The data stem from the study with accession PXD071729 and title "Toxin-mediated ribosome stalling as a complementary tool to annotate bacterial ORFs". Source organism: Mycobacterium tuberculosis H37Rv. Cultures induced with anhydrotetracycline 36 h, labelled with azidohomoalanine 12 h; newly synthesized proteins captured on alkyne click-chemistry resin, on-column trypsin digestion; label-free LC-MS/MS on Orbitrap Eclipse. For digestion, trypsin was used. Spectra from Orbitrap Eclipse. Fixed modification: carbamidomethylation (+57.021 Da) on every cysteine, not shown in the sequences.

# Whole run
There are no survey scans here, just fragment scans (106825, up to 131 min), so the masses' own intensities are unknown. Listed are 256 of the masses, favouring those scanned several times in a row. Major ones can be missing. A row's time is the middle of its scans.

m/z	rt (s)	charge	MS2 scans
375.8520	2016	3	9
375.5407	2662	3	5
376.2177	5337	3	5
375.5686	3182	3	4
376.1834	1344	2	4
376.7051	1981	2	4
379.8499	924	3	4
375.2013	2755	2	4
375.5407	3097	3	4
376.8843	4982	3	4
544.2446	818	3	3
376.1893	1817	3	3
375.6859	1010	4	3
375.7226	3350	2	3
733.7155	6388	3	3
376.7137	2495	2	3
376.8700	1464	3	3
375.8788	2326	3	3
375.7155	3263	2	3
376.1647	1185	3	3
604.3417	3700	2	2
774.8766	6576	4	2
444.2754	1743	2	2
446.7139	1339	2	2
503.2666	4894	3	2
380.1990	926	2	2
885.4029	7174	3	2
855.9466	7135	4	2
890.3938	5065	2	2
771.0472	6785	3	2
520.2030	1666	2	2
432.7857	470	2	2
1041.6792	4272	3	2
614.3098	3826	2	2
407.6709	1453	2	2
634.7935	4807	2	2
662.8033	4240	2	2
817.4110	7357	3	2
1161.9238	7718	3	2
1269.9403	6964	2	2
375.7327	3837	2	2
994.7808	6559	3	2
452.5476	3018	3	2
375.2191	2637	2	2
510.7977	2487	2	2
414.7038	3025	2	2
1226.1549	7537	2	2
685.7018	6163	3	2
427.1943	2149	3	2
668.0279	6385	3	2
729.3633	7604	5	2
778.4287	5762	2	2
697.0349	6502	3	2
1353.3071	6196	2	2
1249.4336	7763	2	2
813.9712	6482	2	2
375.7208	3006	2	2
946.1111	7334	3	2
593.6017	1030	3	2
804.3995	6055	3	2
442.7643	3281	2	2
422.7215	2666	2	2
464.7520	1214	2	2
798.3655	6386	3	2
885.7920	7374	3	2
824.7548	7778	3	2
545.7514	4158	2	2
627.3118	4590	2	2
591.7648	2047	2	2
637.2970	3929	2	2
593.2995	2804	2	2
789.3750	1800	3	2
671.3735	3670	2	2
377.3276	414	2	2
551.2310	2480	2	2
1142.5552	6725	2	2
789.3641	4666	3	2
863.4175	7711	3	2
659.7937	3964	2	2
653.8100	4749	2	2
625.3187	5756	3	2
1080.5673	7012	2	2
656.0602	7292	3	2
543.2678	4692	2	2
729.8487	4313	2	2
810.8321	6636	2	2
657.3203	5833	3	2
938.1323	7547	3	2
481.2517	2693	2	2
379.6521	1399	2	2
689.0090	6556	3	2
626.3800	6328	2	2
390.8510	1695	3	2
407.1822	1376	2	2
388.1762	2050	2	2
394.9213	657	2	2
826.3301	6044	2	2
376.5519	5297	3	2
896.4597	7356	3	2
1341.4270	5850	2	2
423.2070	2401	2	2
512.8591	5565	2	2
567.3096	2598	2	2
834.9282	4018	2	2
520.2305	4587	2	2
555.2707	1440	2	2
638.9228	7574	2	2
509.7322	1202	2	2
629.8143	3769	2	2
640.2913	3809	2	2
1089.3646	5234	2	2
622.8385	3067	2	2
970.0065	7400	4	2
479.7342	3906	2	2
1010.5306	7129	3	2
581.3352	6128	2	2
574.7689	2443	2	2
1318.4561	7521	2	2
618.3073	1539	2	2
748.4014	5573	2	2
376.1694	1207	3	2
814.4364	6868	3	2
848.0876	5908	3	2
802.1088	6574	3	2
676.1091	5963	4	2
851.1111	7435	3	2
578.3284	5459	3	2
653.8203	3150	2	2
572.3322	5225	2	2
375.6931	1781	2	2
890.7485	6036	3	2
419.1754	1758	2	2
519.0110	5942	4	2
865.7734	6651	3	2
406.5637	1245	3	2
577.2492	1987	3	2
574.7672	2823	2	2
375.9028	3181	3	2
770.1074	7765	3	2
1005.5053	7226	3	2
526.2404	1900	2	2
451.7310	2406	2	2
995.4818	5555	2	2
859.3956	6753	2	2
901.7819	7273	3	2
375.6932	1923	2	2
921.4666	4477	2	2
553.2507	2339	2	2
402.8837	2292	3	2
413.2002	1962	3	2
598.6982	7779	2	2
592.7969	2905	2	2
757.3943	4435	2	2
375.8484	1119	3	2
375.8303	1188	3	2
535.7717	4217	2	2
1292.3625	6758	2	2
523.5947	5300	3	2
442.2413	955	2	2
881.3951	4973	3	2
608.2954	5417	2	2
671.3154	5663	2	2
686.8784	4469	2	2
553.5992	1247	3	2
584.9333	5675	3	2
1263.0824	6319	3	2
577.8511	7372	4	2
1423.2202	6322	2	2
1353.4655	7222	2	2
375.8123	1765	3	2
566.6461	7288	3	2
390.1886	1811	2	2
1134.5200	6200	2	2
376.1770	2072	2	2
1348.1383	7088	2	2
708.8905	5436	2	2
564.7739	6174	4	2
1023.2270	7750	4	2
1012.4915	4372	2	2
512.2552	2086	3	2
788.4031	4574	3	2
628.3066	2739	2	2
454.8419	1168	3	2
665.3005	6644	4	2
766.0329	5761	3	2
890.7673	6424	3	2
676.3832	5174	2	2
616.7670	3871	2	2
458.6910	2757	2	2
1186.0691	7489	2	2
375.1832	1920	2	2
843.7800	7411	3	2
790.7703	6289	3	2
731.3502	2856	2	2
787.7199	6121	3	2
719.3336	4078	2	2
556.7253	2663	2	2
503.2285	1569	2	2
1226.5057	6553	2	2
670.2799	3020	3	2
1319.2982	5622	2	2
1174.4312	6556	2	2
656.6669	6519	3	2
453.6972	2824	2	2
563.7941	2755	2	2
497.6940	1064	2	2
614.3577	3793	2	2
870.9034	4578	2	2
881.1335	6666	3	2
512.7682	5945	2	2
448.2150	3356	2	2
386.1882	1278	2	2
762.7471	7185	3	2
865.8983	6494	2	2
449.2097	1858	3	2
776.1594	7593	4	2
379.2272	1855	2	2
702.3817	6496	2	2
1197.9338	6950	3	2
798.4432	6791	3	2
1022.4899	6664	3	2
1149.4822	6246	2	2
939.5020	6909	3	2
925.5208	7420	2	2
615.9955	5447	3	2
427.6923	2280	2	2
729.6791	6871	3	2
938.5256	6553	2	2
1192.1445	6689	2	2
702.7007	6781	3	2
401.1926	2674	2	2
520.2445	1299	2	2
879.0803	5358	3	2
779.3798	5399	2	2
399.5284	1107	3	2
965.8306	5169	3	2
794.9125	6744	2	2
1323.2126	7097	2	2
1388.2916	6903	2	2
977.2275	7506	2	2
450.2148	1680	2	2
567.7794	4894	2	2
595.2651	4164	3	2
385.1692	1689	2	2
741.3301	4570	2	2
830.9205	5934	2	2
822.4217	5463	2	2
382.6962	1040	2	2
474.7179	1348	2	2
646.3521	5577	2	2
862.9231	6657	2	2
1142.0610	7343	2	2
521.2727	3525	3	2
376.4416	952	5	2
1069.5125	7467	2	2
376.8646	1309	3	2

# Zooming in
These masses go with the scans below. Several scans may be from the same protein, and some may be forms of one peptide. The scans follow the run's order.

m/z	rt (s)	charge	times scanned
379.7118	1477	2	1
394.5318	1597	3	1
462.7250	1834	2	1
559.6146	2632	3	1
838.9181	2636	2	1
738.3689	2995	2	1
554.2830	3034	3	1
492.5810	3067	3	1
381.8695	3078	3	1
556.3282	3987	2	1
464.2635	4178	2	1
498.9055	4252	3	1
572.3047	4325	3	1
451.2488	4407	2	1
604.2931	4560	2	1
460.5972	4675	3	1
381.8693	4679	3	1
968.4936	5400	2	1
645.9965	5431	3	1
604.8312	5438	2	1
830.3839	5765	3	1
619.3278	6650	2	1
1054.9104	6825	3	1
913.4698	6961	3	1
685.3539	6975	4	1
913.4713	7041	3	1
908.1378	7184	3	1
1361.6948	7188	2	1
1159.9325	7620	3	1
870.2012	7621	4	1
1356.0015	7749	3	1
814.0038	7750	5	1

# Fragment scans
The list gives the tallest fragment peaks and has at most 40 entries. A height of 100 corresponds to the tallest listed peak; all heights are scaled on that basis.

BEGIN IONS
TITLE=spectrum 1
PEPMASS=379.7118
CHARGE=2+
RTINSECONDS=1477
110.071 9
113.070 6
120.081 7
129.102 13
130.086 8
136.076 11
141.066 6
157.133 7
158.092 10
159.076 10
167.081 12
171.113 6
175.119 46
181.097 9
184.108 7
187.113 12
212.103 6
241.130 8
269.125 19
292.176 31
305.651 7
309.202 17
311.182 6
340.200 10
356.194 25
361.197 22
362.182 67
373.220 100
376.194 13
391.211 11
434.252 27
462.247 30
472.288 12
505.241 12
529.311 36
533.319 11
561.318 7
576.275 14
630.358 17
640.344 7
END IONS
Proposed peptides:
* GATGVPTR, near certain, 99%
Protein: Probable cytosol aminopeptidase (pepA, P9WHT3)
Ion assignments: y3 373.220; y1 175.119; y5 529.311; y3-NH3 356.194; b4-H2O 269.125; y6 630.358; y4 472.288; y1-NH3 158.092; b3-H2O 212.103
Probably mixed in: RAYAVAESNR, 3+, precursor 379.53. Ions: y3 376.194; b3 391.211; b4 462.247; y4 505.241; b5 561.318; y5 576.275

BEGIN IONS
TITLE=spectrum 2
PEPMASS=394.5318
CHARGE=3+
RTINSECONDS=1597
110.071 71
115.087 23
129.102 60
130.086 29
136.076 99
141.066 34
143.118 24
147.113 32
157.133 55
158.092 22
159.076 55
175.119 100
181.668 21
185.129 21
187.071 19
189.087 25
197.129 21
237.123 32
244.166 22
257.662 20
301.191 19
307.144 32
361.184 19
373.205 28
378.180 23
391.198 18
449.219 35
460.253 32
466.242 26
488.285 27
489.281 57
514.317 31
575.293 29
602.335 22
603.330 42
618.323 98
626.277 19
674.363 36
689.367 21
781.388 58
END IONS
Proposed peptides:
* LADTYEGREK, near certain, 99%
Protein: Polyribonucleotide nucleotidyltransferase (pnp, P9WI57)
Ion assignments: immonium Y 136.076; y5 618.323; y1-H2O 129.102; y6 781.388; y4 489.281; a2 157.133; y1 147.113; y1-NH3 130.086; b2 185.129; y6^2+ 391.198

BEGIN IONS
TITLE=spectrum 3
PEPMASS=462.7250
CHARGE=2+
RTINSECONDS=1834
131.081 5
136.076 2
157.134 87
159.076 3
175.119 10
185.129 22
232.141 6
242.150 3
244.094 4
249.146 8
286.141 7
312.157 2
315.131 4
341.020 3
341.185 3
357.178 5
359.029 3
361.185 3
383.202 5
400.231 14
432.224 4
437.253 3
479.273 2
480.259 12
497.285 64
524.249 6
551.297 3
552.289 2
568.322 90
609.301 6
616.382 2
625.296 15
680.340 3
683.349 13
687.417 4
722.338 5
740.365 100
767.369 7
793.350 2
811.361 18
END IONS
Compared with scan 2, this peptide measures about 257.14 Da lighter. The peaks in common include scan 2's b2. Shifted by that mass: scan 2's y4 to 232.141 (y2 here), y5 to 361.185 (y3 here), y6 to 524.249 (y4 here).
Proposed peptides:
* LADTYEGR, near certain, 99%
Protein: Polyribonucleotide nucleotidyltransferase (pnp, P9WI57)
Ion assignments: a2 157.134; b2 185.129; y7 811.361; y5 625.296; y1 175.119; y4 524.249; y2 232.141; y3 361.185; y7-H2O 793.350; immonium Y 136.076
Probably mixed in: ALGDAPPQR, 2+, precursor 462.75. Ions: b3 242.150; b4 357.178; y3 400.231; y4 497.285; y5 568.322; y6 683.349

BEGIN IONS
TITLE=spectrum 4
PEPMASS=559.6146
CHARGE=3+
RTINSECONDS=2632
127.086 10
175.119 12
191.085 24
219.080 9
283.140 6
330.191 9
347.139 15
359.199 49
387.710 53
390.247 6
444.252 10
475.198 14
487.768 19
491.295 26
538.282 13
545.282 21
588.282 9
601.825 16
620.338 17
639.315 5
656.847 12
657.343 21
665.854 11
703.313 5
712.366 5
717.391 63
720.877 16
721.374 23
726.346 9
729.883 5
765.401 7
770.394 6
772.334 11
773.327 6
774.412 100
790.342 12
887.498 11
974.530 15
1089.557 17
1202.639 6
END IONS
Proposed peptides:
* M(ox)AQQIDSLGPETSKR, near certain, 99%
Protein: Polyribonucleotide nucleotidyltransferase (pnp, P9WI57)
Ion assignments: y7 774.412; y6 717.391; y7^2+ 387.710; y6^2+ 359.199; y4 491.295; a2 191.085; y13-NH3^2+ 721.374; y12-NH3^2+ 657.343; y10^2+ 545.282; y9^2+ 487.768; y5 620.338; y10 1089.557; y13-H2O^2+ 720.877; y11^2+ 601.825; b3 347.139; y9 974.530; b4 475.198; p-CH4SO^3+ 538.282; y12-H2O^2+ 656.847; b7 790.342; y1 175.119; b7-H2O 772.334; y8 887.498; y12^2+ 665.854; y8^2+ 444.252; b7-CH4SO 726.346; b2 219.080; b5 588.282; y14^2+ 765.401; y11 1202.639; b3-CH4SO 283.140; y3 390.247; y13^2+ 729.883; b6-CH4SO 639.315; b6 703.313

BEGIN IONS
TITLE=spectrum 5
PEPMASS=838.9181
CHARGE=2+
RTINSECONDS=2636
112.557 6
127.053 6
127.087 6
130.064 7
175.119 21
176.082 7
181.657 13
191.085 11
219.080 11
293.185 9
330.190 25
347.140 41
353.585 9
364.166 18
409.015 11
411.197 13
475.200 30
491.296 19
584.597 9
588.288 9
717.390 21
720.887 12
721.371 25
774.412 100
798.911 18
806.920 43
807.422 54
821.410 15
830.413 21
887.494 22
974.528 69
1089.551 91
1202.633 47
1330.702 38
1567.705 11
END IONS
The same neutral mass as scan 4, at another charge and at about the same time. Shared peaks include that scan's y1, y4, y6, y7, y8, y9, y10 and y11.
Proposed peptides:
* M(ox)AQQIDSLGPETSKR, near certain, 99%
Protein: Polyribonucleotide nucleotidyltransferase (pnp, P9WI57)
Ion assignments: y7 774.412; y10 1089.551; y9 974.528; p-CH4SO^2+ M+1 807.422; y11 1202.633; p-CH4SO^2+ 806.920; b3 347.140; y12 1330.702; b4 475.200; y13-NH3^2+ 721.371; y8 887.494; y6 717.390; y1 175.119; p-NH3^2+ 830.413; y4 491.296; b4-CH4SO 411.197; y13-H2O^2+ 720.887; b2 219.080; a2 191.085; b5 588.288

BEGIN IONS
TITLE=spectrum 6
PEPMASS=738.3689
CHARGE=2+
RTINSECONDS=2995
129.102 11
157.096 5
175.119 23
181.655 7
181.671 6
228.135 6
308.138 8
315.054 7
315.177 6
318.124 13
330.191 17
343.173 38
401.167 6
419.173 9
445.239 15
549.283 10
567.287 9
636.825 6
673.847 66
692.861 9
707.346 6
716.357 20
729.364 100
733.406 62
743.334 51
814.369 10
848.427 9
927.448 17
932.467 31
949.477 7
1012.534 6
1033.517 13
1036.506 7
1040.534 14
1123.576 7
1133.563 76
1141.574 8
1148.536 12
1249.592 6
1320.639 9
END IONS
Proposed peptides:
* EGRPSTDAILTCR, near certain, 99%
Protein: Polyribonucleotide nucleotidyltransferase (pnp, P9WI57)
Ion assignments: p-H2O^2+ 729.364; y10 1133.563; y12^2+ 673.847; y6 733.406; b7 743.334; b3 343.173; y1 175.119; b9 927.448; b10 1040.534; y2-NH3 318.124; y4 549.283; b8 814.369; y7 848.427; y10^2+ 567.287; y3-NH3 419.173; b11 1141.574; y9 1036.506; y8 949.477; b11-H2O 1123.576; y11-NH3^2+ 636.825; a3 315.177; int PSTD 401.167

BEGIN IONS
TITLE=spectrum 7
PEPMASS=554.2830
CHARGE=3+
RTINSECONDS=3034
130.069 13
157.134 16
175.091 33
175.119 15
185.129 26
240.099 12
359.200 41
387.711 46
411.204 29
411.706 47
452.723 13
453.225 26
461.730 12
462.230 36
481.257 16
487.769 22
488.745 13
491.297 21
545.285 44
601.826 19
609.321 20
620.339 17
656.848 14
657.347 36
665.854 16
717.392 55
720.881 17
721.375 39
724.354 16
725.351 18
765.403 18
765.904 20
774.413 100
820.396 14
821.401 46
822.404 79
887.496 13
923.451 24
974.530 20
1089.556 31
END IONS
Compared with scan 5, this peptide measures about 15.99 Da lighter. Shared peaks include scan 5's y1, y4, y6, y7, y8, y9 and y10.
Proposed peptides:
* MAQQIDSLGPETSKR, near certain, 99%
Protein: Polyribonucleotide nucleotidyltransferase (pnp, P9WI57)
Ion assignments: y7 774.413; y6 717.392; y7^2+ 387.711; y10^2+ 545.285; y6^2+ 359.200; y13-NH3^2+ 721.375; y12-NH3^2+ 657.347; a2 175.091; y10 1089.556; y9^2+ 487.769; y4 491.297; y9 974.530; y14^2+ M+1 765.904; y11^2+ 601.826; y14^2+ 765.403; y5 620.339; y13-H2O^2+ 720.881; y12^2+ 665.854; y1 175.119; y12-H2O^2+ 656.848; y8 887.496

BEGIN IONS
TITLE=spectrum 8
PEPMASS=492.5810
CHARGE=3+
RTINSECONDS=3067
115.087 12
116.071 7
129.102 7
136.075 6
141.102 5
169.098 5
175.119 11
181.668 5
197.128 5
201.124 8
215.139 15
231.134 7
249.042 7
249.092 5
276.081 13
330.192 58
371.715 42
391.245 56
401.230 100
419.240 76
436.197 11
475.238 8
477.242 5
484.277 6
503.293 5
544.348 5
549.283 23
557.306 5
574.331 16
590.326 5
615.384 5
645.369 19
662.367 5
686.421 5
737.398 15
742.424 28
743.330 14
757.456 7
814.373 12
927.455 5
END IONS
Same neutral mass as scan 6, at another charge. Shared peaks include that scan's b7, b8, b9, y1 and y4.
Proposed peptides:
* EGRPSTDAILTCR, very likely, 90%
Protein: Polyribonucleotide nucleotidyltransferase (pnp, P9WI57)
Ion assignments: y4 549.283; b7 743.330; b8 814.373; y1 175.119; y3 436.197; y5 662.367; b9 927.455
Probably mixed in: ELPAANITR, 2+, precursor 492.78. Ions: y4 503.293; y5 574.331; y6 645.369; y7 742.424

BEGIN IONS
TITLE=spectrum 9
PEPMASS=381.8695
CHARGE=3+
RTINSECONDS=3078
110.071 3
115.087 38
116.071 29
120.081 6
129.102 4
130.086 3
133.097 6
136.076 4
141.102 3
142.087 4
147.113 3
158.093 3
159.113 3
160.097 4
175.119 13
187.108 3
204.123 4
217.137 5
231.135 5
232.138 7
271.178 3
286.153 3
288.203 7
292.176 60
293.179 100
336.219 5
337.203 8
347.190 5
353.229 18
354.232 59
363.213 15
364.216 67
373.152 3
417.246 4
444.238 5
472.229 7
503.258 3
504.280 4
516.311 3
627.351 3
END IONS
Proposed peptides:
* REWPADTIR, very likely, 90%
Protein: Probable cytosol aminopeptidase (pepA, P9WHT3)
Ion assignments: y1 175.119; y2 288.203; b3 472.229; a3 444.238; y4 504.280; y1-NH3 158.093; y2-NH3 271.178; b2 286.153

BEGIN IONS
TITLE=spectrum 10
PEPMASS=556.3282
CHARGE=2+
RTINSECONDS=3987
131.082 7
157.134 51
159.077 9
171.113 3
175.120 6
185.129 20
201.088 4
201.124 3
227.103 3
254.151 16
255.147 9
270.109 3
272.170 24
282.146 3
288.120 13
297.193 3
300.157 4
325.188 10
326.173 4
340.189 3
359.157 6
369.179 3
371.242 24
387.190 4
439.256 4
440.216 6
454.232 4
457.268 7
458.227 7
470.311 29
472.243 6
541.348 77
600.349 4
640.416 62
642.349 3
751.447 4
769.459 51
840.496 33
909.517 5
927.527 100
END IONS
Proposed peptides:
* ALSAEVAVVPR, near certain, 99%
Protein: Polyribonucleotide nucleotidyltransferase (pnp, P9WI57)
Ion assignments: y9 927.527; y5 541.348; y6 640.416; a2 157.134; y7 769.459; y4 470.311; y3 371.242; y2 272.170; b2 185.129; b3-H2O 254.151; int SAE 288.120; b4-H2O 325.188; y2-NH3 255.147; int SA 159.077; int SA-CO 131.082; b5 472.243; y1 175.120; y9-H2O 909.517; int SAEV 387.190; b5-H2O 454.232; int AE 201.088; y7-H2O 751.447; int AEV 300.157; int LS 201.124; int SAE-H2O 270.109; int AEV-H2O 282.146; b7 642.349; int VA 171.113

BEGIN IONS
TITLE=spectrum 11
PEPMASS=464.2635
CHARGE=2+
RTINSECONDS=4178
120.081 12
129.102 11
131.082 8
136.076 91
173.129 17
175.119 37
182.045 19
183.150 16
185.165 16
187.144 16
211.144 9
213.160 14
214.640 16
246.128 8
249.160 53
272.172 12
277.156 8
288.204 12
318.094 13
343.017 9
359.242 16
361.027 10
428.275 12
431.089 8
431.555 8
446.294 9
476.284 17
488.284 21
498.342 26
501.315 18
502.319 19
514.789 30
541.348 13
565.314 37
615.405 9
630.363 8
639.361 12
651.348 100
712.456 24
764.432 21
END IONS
Proposed peptides:
* SAEVAVVPR, long shot, 30%
Protein: Polyribonucleotide nucleotidyltransferase (pnp, P9WI57), if the peptide is right
Ion assignments: y1 175.119; y5 541.348; y2 272.172; a2 131.082

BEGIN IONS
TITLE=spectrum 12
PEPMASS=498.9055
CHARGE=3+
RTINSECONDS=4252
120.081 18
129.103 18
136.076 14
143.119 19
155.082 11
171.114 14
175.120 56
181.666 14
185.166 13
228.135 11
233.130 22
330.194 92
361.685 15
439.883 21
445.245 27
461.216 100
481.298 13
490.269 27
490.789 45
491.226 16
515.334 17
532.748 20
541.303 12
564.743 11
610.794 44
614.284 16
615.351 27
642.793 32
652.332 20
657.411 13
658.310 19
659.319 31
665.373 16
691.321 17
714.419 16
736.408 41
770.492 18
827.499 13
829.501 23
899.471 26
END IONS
Proposed peptides:
* IPGVM(ox)GSDEFRDR, near certain, 99%
Protein: Probable cytosol aminopeptidase (pepA, P9WHT3)
Ion assignments: y12^3+ 461.216; y1 175.120; y11-CH4SO^2+ 610.794; y11^2+ 642.793; y12-CH4SO^2+ 659.319; y9-CH4SO^2+ 532.748; b7 658.310; immonium F 120.081; y12^2+ 691.321; y10^2+ 614.284; y8^2+ 491.226; y5^2+ 361.685; y9^2+ 564.743

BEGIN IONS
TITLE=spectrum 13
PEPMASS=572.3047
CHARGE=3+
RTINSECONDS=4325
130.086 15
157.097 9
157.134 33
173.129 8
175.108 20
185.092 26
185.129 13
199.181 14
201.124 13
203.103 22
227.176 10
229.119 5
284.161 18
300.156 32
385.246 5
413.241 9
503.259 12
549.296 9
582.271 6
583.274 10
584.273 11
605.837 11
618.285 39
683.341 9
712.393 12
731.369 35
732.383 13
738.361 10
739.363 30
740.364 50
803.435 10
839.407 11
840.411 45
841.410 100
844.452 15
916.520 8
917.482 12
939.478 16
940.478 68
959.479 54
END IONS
Proposed peptides:
* AGYGGVIGVGQGSSRPPR, toss-up, 60%
Protein: Probable cytosol aminopeptidase (pepA, P9WHT3), if the peptide is right
Ion assignments: b11 959.479; y15^2+ 712.393; y12^2+ 605.837; y11^2+ 549.296

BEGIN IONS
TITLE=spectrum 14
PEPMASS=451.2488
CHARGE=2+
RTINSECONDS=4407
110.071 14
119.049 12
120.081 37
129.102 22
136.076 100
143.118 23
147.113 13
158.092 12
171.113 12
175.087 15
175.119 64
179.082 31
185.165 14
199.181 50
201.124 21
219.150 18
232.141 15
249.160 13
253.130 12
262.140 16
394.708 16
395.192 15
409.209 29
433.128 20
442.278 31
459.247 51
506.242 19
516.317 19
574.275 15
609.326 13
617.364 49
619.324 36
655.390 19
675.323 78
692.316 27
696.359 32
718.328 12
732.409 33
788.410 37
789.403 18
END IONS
Proposed peptides:
* ILTDHFR, near certain, 99%
Protein: Polyribonucleotide nucleotidyltransferase (pnp, P9WI57)
Ion assignments: y5 675.323; y1 175.119; y3 459.247; a2 199.181; immonium F 120.081; y6 788.410; y6^2+ 394.708; y4 574.275; immonium H 110.071; y1-NH3 158.092

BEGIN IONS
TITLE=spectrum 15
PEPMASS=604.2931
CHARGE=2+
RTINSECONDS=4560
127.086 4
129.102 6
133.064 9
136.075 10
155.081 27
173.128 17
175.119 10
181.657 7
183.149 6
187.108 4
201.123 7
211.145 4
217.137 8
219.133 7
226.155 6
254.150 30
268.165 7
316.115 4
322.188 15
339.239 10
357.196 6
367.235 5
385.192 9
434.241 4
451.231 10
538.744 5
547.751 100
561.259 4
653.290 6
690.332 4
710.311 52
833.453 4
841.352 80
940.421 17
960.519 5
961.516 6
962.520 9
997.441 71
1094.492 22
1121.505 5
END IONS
Proposed peptides:
* IPGVMGSDEFR, near certain, 99%
Protein: Probable cytosol aminopeptidase (pepA, P9WHT3)
Ion assignments: y10^2+ 547.751; y7 841.352; y9 997.441; y6 710.311; int PGV 254.150; int PG 155.081; y10 1094.492; y8 940.421; y2 322.188; y1 175.119; a4 339.239; y3 451.231; int PGVM 385.192; b3 268.165; a2 183.149; y5 653.290; b4 367.235; y10-H2O^2+ 538.744; int PG-CO 127.086; b2 211.145

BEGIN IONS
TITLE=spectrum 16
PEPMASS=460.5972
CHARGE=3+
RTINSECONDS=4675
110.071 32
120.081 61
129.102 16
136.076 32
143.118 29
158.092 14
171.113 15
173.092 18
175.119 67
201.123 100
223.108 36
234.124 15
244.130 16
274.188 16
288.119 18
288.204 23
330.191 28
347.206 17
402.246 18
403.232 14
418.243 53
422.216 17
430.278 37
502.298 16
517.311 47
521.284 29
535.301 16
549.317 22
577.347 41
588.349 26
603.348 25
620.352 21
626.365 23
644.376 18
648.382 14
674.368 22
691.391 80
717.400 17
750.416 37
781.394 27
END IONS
Proposed peptides:
* ALHGAAVATAVATAR, near certain, 99%
Protein: Probable cytosol aminopeptidase (pepA, P9WHT3)
Ion assignments: b8 691.391; y1 175.119; y4 418.243; y5 517.311; immonium H 110.071; b6 521.284; y6 588.349; b7 620.352; y3 347.206; int ATA 244.130; y1-NH3 158.092

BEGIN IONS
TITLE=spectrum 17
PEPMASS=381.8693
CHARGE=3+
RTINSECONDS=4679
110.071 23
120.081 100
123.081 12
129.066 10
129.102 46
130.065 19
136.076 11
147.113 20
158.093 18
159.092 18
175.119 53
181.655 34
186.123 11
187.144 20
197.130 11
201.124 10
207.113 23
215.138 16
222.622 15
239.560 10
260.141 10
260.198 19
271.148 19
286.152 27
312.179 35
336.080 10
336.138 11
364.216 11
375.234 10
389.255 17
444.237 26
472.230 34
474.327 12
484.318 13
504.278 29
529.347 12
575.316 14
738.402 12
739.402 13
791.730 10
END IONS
Same precursor as scan 9, but 27 min later. Recurring here: scan 9's b2, b3, y1 and y4.
Proposed peptides:
* REWPADTIR, near certain, 99%
Protein: Probable cytosol aminopeptidase (pepA, P9WHT3)
Ion assignments: y1 175.119; b3 472.230; y4 504.278; b2 286.152; a3 444.237; y1-NH3 158.093; immonium W 159.092; y3 389.255; y5 575.316; y3-H2O^2+ 186.123

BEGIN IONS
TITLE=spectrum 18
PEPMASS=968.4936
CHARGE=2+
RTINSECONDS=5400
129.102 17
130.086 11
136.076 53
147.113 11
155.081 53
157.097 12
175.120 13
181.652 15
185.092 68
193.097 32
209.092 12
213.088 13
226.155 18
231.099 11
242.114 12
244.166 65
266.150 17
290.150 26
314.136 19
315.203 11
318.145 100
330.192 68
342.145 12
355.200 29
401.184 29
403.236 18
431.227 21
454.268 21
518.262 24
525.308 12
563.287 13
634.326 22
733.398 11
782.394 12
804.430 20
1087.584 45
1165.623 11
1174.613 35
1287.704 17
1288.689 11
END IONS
Proposed peptides:
* TTEPGYLSPSVAVATSMPK, near certain, 99%
Protein: Probable cytosol aminopeptidase (pepA, P9WHT3)
Ion assignments: int PGY 318.145; b2-H2O 185.092; y2 244.166; immonium Y 136.076; y11 1087.584; y12 1174.613; int PSVA 355.200; int PGYLS 518.262; y6 634.326; int PSVAV 454.268; int PGYL 431.227; y8 804.430; b3-H2O 314.136; y2-H2O 226.155; y13 1287.704; y1-H2O 129.102; y5 563.287; int PSVAVA 525.308; y1 147.113; y7 733.398; y1-NH3 130.086

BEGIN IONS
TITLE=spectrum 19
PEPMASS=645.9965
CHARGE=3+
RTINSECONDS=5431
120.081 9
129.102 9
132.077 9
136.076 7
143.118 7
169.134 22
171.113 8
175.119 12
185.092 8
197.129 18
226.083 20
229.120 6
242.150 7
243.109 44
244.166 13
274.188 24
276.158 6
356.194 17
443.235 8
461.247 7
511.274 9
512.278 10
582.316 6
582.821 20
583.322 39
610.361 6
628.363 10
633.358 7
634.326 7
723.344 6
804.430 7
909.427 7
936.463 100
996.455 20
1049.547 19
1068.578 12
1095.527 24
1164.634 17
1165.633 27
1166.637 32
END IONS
The same neutral mass as scan 18, at another charge. Shared peaks include scan 18's y2, y6 and y8.
Proposed peptides:
* TTEPGYLSPSVAVATSMPK, toss-up, 60%
Protein: Probable cytosol aminopeptidase (pepA, P9WHT3), if the peptide is right
Ion assignments: y2 244.166; y1-H2O 129.102; b2-H2O 185.092; y8 804.430; immonium Y 136.076; y6 634.326

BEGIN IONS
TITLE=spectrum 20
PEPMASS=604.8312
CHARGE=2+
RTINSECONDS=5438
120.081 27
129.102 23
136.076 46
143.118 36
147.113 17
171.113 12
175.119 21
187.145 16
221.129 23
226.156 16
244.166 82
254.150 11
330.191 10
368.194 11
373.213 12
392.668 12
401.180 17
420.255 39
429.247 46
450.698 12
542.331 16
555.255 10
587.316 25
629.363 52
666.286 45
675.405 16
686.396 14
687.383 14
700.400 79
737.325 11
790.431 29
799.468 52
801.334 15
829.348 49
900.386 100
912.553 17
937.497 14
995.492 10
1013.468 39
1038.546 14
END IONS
Proposed peptides:
* GITFDTGGISIK, very likely, 90%
Protein: Probable cytosol aminopeptidase (pepA, P9WHT3)
Ion assignments: a3 244.166; a2 143.118; y8 790.431; immonium F 120.081; y1-H2O 129.102; y1 147.113; y7 675.405; y9 937.497; y10 1038.546; b2 171.113; b3-H2O 254.150

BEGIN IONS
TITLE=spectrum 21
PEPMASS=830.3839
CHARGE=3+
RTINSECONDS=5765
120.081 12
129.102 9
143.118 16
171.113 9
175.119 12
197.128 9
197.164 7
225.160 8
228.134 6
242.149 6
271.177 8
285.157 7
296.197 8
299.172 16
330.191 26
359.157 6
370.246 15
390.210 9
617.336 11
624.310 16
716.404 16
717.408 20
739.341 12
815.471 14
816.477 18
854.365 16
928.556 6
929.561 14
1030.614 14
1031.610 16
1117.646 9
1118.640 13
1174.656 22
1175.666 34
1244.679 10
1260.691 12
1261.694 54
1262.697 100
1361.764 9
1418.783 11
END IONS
Proposed peptides:
* SAAEIDEGVFETTATIDN(deam)GSFGTR, toss-up, 60%
Protein: Polyribonucleotide nucleotidyltransferase (pnp, P9WI57), if the peptide is right
Ion assignments: y6 624.310; y8 854.365; y7 739.341; y1 175.119; immonium F 120.081; b4 359.157

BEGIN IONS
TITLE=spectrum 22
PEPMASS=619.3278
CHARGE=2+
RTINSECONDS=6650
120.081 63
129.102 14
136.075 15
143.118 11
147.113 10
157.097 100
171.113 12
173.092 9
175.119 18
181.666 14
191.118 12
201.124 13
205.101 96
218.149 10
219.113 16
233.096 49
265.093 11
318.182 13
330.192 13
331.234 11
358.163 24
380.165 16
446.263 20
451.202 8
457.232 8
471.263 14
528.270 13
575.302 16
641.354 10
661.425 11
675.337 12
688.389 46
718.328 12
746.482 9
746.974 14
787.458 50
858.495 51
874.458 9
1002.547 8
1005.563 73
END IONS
Proposed peptides:
* TMFAVLEDIAK, near certain, 99%
Protein: Probable cytosol aminopeptidase (pepA, P9WHT3)
Ion assignments: a2 205.101; y9 1005.563; immonium F 120.081; y8 858.495; y7 787.458; b2 233.096; y6 688.389; int LED 358.163; y4 446.263; y5 575.302; b3 380.165; int FA 219.113; y1-H2O 129.102; int FAV 318.182; y2-NH3 201.124; int AV 171.113; int FA-CO 191.118; y3 331.234; int AV-CO 143.118; y2 218.149; y1 147.113; b4 451.202; int VLED 457.232

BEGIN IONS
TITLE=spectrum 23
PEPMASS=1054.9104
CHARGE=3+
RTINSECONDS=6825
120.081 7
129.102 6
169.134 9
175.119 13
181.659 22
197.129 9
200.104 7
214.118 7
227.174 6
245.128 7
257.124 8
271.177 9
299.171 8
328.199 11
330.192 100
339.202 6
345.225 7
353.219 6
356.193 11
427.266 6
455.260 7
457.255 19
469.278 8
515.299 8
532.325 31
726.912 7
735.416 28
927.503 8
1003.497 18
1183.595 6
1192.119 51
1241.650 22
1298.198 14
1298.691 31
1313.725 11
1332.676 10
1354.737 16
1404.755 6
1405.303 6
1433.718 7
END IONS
Proposed peptides:
* GVGAAVLIVPVVSTGEEDRPGAVVASAEPFLR, very likely, 90%
Protein: Probable cytosol aminopeptidase (pepA, P9WHT3)
Ion assignments: y23^2+ 1192.119; y25^2+ M+1 1298.691; y4 532.325; y14^2+ 735.416; y24^2+ 1241.650; y26^2+ 1354.737; y25^2+ 1298.198; y1 175.119; b5 356.193; y13 1313.725; a5 328.199; int VP 197.129; int VP-CO 169.134; y2-NH3 271.177; y4-NH3 515.299; int VGAA 299.171; b6 455.260; b3 214.118; int PF 245.128; immonium F 120.081; int GAA 200.104; y23-NH3^2+ 1183.595; a6 427.266; int LI 227.174; a2 129.102

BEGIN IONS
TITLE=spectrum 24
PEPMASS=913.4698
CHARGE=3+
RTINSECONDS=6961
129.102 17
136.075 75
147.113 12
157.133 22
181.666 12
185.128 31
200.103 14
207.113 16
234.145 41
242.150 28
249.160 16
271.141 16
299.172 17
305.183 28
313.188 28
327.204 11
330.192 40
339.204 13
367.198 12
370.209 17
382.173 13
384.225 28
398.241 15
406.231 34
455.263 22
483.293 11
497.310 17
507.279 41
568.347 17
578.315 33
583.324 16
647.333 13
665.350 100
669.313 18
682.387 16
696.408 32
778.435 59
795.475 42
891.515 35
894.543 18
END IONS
Proposed peptides:
* LALQAAGAVVAYLDDDNM(ox)LLSATTASK, near certain, 99%
Protein: Polyribonucleotide nucleotidyltransferase (pnp, P9WI57)
Ion assignments: y7 665.350; immonium Y 136.075; y8 778.435; b9 795.475; y2 234.145; y5 507.279; y9 891.515; y4 406.231; y6 578.315; b8 696.408; b2 185.128; int ALQA 384.225; y3 305.183; int LQ 242.150; int ALQ 313.188; a2 157.133; b10 894.543; int AGAV 299.172; y1-H2O 129.102; b6 568.347; b5 497.310; int QAA 271.141; int QA 200.103; y7-H2O 647.333; y1 147.113; int GAVV 327.204

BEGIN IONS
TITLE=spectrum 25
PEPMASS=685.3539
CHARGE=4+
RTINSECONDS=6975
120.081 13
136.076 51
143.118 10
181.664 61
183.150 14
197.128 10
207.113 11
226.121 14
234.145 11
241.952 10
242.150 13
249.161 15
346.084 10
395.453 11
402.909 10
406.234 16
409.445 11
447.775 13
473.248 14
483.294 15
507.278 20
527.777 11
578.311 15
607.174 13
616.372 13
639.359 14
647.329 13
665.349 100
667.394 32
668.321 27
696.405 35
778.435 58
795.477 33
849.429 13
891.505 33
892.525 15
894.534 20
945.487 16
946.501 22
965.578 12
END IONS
Same neutral mass as scan 24, at another charge and at about the same time. Shared peaks include that scan's b10, y2, y4, y5, y6, y7, y8 and y9.
Proposed peptides:
* LALQAAGAVVAYLDDDNM(ox)LLSATTASK, very likely, 90%
Protein: Polyribonucleotide nucleotidyltransferase (pnp, P9WI57)
Ion assignments: y7 665.349; y8 778.435; immonium Y 136.076; b8 696.405; b9 795.477; y9 891.505; y5 507.278; b10 894.534; y4 406.234; y6 578.311; int LQ 242.150; y7-H2O 647.329; b11 965.578; y2 234.145

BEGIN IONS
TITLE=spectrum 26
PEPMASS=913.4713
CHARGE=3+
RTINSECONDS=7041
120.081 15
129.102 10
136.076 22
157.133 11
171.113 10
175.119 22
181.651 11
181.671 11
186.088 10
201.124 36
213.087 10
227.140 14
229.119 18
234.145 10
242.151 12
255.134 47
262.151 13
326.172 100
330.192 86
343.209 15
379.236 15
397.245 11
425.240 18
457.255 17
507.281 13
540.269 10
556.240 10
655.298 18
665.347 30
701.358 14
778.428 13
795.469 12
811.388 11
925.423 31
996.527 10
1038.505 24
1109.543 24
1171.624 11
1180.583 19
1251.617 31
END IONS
Same precursor as scan 24. The peaks in common include that scan's b9, y2, y5, y7 and y8.
Proposed peptides:
* LALQAAGAVVAYLDDDNM(ox)LLSATTASK, toss-up, 60%
Protein: Polyribonucleotide nucleotidyltransferase (pnp, P9WI57), if the peptide is right
Ion assignments: y7 665.347; immonium Y 136.076; y5 507.281; y8 778.428; b9 795.469; a2 157.133; y2 234.145; y1-H2O 129.102

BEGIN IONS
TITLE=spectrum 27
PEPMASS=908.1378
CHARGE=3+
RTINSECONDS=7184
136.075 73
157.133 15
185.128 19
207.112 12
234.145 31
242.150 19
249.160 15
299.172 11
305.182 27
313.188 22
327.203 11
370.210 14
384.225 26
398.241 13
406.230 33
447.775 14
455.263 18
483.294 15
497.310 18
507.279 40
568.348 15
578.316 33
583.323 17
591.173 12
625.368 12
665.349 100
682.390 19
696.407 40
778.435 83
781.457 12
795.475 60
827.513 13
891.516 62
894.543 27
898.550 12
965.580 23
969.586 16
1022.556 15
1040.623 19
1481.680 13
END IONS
Compared with scan 25, this peptide measures about 15.99 Da lighter. Shared peaks include that scan's b11, y2, y4, y5, y6, y7, y8 and y9.
Proposed peptides:
* LALQAAGAVVAYLDDDNMLLSATTASK, near certain, 99%
Protein: Polyribonucleotide nucleotidyltransferase (pnp, P9WI57)
Ion assignments: y7 665.349; y8 778.435; immonium Y 136.075; y9 891.516; b9 795.475; b8 696.407; y5 507.279; y4 406.230; y6 578.316; y2 234.145; y3 305.182; b10 894.543; int ALQA 384.225; b11 965.580; int ALQ 313.188; b2 185.128; int LQ 242.150; b5 497.310; y10 1022.556; b6 568.348; a2 157.133; y14 1481.680; b7 625.368; int AGAV 299.172; int GAVV 327.203

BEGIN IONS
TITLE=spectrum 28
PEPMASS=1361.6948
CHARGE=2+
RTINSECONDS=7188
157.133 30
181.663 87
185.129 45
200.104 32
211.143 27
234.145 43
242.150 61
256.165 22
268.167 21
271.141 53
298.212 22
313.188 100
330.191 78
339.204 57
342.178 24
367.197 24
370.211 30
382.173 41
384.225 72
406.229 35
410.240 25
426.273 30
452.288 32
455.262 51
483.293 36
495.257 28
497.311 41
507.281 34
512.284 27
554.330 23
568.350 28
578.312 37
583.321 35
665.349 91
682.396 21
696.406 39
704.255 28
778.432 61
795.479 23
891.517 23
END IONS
Same neutral mass as scan 27, in a different charge state and at about the same time. Shared peaks include scan 27's b9, y2, y4, y5, y6, y7, y8 and y9.
Proposed peptides:
* LALQAAGAVVAYLDDDNMLLSATTASK, very likely, 90%
Protein: Polyribonucleotide nucleotidyltransferase (pnp, P9WI57)
Ion assignments: int ALQ 313.188; y7 665.349; int ALQA 384.225; y8 778.432; int QAA 271.141; b2 185.129; y2 234.145; b5 497.311; b8 696.406; y6 578.312; y4 406.229; y5 507.281; int AAG 200.104; b4 426.273; a2 157.133; b6 568.350; b9 795.479; y9 891.517; b3 298.212

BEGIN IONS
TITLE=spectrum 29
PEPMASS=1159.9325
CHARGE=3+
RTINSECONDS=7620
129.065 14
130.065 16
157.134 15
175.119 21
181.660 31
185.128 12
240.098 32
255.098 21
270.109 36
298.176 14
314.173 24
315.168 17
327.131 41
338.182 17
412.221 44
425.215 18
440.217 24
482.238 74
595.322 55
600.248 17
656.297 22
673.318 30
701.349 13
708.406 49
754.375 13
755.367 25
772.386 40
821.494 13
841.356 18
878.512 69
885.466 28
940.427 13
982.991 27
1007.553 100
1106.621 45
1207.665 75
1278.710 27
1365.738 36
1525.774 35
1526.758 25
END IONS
Proposed peptides:
* ALNSSEAVITTLAELPGDGICSATVEGLILGSYR, near certain, 99%
Protein: Probable cytosol aminopeptidase (pepA, P9WHT3)
Ion assignments: y9 1007.553; y11 1207.665; y4 482.238; y8 878.512; y5 595.322; y6 708.406; y10 1106.621; int PGDG 327.131; b8 772.386; y13 1365.738; int PGD 270.109; y14 1525.774; b7 673.318; b9 885.466; y12 1278.710; y19^2+ 982.991; b8-NH3 755.367; int PGDGI 440.217; int LAE 314.173; b7-NH3 656.297; y1 175.119; y3 425.215; int LNS 315.168; int PGDGIC 600.248; y2 338.182; a2 157.134; b8-H2O 754.375; y7 821.494; b2 185.128

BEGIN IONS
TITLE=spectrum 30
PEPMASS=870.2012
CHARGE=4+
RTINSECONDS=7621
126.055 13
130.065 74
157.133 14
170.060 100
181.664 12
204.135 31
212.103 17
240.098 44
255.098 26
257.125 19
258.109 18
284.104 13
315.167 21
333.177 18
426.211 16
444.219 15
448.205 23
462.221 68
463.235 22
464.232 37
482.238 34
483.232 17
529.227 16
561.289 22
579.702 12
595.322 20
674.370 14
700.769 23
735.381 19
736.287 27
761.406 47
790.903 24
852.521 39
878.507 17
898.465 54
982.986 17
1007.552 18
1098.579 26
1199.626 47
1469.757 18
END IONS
Same neutral mass as scan 29, at another charge and at about the same time. The peaks in common include that scan's y4, y5, y8, y9 and y19^2+.
Proposed peptides:
* ALNSSEAVITTLAELPGDGICSATVEGLILGSYR, toss-up, 60%
Protein: Probable cytosol aminopeptidase (pepA, P9WHT3), if the peptide is right
Ion assignments: y4-H2O 464.232; y4 482.238; y5 595.322; y9 1007.552; y8 878.507; y19^2+ 982.986; a2 157.133; y13-H2O^2+ 674.370

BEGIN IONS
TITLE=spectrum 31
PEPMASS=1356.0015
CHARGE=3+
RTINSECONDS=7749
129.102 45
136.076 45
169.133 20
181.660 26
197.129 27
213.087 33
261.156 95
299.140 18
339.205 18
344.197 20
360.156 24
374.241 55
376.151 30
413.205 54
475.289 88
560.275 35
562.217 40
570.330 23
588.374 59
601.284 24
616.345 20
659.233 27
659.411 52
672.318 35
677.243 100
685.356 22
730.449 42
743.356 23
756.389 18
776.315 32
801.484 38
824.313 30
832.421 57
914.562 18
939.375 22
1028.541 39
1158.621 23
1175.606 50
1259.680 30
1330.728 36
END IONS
Proposed peptides:
* SGKPTVDFPVFPDYGEDVYYSVSSVATDELAAALTIGGK, very likely, 90%
Protein: Polyribonucleotide nucleotidyltransferase (pnp, P9WI57)
Ion assignments: int PDYGED 677.243; y3 261.156; y5 475.289; y6 588.374; b8 832.421; y4 374.241; int PTVD 413.205; y7 659.411; b11 1175.606; y1-H2O 129.102; immonium Y 136.076; y8 730.449; int PDYGE 562.217; b10 1028.541; y9 801.484; y14 1330.728; int PTVDF 560.275; int PD 213.087; int PDY 376.151; y13 1259.680; int PV 197.129; int DFP 360.156; b6 570.330; b7 685.356; int PV-CO 169.133; int FPV 344.197; y10 914.562

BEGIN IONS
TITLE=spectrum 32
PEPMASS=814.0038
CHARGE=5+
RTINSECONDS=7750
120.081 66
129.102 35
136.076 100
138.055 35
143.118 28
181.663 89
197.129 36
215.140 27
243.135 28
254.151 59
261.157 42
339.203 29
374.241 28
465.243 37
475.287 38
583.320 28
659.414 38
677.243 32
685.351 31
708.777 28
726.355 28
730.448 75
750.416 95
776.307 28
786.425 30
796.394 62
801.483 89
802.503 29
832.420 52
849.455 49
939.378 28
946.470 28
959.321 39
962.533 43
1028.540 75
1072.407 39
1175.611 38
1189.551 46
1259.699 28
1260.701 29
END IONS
Same neutral mass as scan 31, in a different charge state and at about the same time. Shared peaks include that scan's b11, y3, y4, y5, y7, y8, y9 and y13.
Proposed peptides:
* SGKPTVDFPVFPDYGEDVYYSVSSVATDELAAALTIGGK, very likely, 90%
Protein: Polyribonucleotide nucleotidyltransferase (pnp, P9WI57)
Ion assignments: immonium Y 136.076; y9 801.483; b10 1028.540; y8 730.448; immonium F 120.081; b8 832.420; y3 261.157; y5 475.287; b11 1175.611; y7 659.414; b9^2+ 465.243; int PV 197.129; y1-H2O 129.102; int PDYGED 677.243; b7 685.351; y13 M+1 1260.701; y4 374.241; int EL 243.135; y13 1259.699; int LT 215.140

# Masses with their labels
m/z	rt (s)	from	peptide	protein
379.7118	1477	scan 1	GATGVPTR	pepA
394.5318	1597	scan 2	LADTYEGREK	pnp
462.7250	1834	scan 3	LADTYEGR	pnp
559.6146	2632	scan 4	M(ox)AQQIDSLGPETSKR	pnp
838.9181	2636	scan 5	M(ox)AQQIDSLGPETSKR	pnp
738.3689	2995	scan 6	EGRPSTDAILTCR	pnp
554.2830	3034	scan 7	MAQQIDSLGPETSKR	pnp
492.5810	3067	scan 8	EGRPSTDAILTCR	pnp
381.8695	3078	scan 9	REWPADTIR	pepA
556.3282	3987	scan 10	ALSAEVAVVPR	pnp
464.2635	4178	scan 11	SAEVAVVPR (only a guess)	pnp, if the peptide is right
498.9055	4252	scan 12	IPGVM(ox)GSDEFRDR	pepA
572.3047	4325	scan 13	AGYGGVIGVGQGSSRPPR (uncertain)	pepA, if the peptide is right
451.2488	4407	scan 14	ILTDHFR	pnp
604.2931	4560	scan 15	IPGVMGSDEFR	pepA
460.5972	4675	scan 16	ALHGAAVATAVATAR	pepA
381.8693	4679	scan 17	REWPADTIR	pepA
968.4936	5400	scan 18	TTEPGYLSPSVAVATSMPK	pepA
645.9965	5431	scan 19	TTEPGYLSPSVAVATSMPK (uncertain)	pepA, if the peptide is right
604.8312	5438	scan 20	GITFDTGGISIK	pepA
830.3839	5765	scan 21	SAAEIDEGVFETTATIDN(deam)GSFGTR (uncertain)	pnp, if the peptide is right
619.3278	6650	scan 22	TMFAVLEDIAK	pepA
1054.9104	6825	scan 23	GVGAAVLIVPVVSTGEEDRPGAVVASAEPFLR	pepA
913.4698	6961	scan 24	LALQAAGAVVAYLDDDNM(ox)LLSATTASK	pnp
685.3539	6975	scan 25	LALQAAGAVVAYLDDDNM(ox)LLSATTASK	pnp
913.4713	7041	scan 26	LALQAAGAVVAYLDDDNM(ox)LLSATTASK (uncertain)	pnp, if the peptide is right
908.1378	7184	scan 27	LALQAAGAVVAYLDDDNMLLSATTASK	pnp
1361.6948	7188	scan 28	LALQAAGAVVAYLDDDNMLLSATTASK	pnp
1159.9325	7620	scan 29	ALNSSEAVITTLAELPGDGICSATVEGLILGSYR	pepA
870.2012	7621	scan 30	ALNSSEAVITTLAELPGDGICSATVEGLILGSYR (uncertain)	pepA, if the peptide is right
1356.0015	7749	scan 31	SGKPTVDFPVFPDYGEDVYYSVSSVATDELAAALTIGGK	pnp
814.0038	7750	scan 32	SGKPTVDFPVFPDYGEDVYYSVSSVATDELAAALTIGGK	pnp

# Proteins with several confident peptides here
- Scans 1, 9, 12, 15, 16, 17, 18, 20, 22, 23 and 29: 10 peptides of Probable cytosol aminopeptidase (pepA, P9WHT3). These scans cover residues 2-20, 22-53, 99-107, 116-149, 181-195, 280-291, 401-413 and 495-513 of its 515 residues. Scans 13, 19 and 30 may belong here too.
- Scans 2, 3, 4, 5, 6, 7, 8, 10, 14, 24, 25, 27, 28, 31 and 32: 8 peptides of Polyribonucleotide nucleotidyltransferase (pnp, P9WI57). These scans cover residues 34-60, 93-105, 257-295, 313-322, 340-346, 357-367 and 392-406 of its 752 residues. Scans 11, 21 and 26 may belong here too.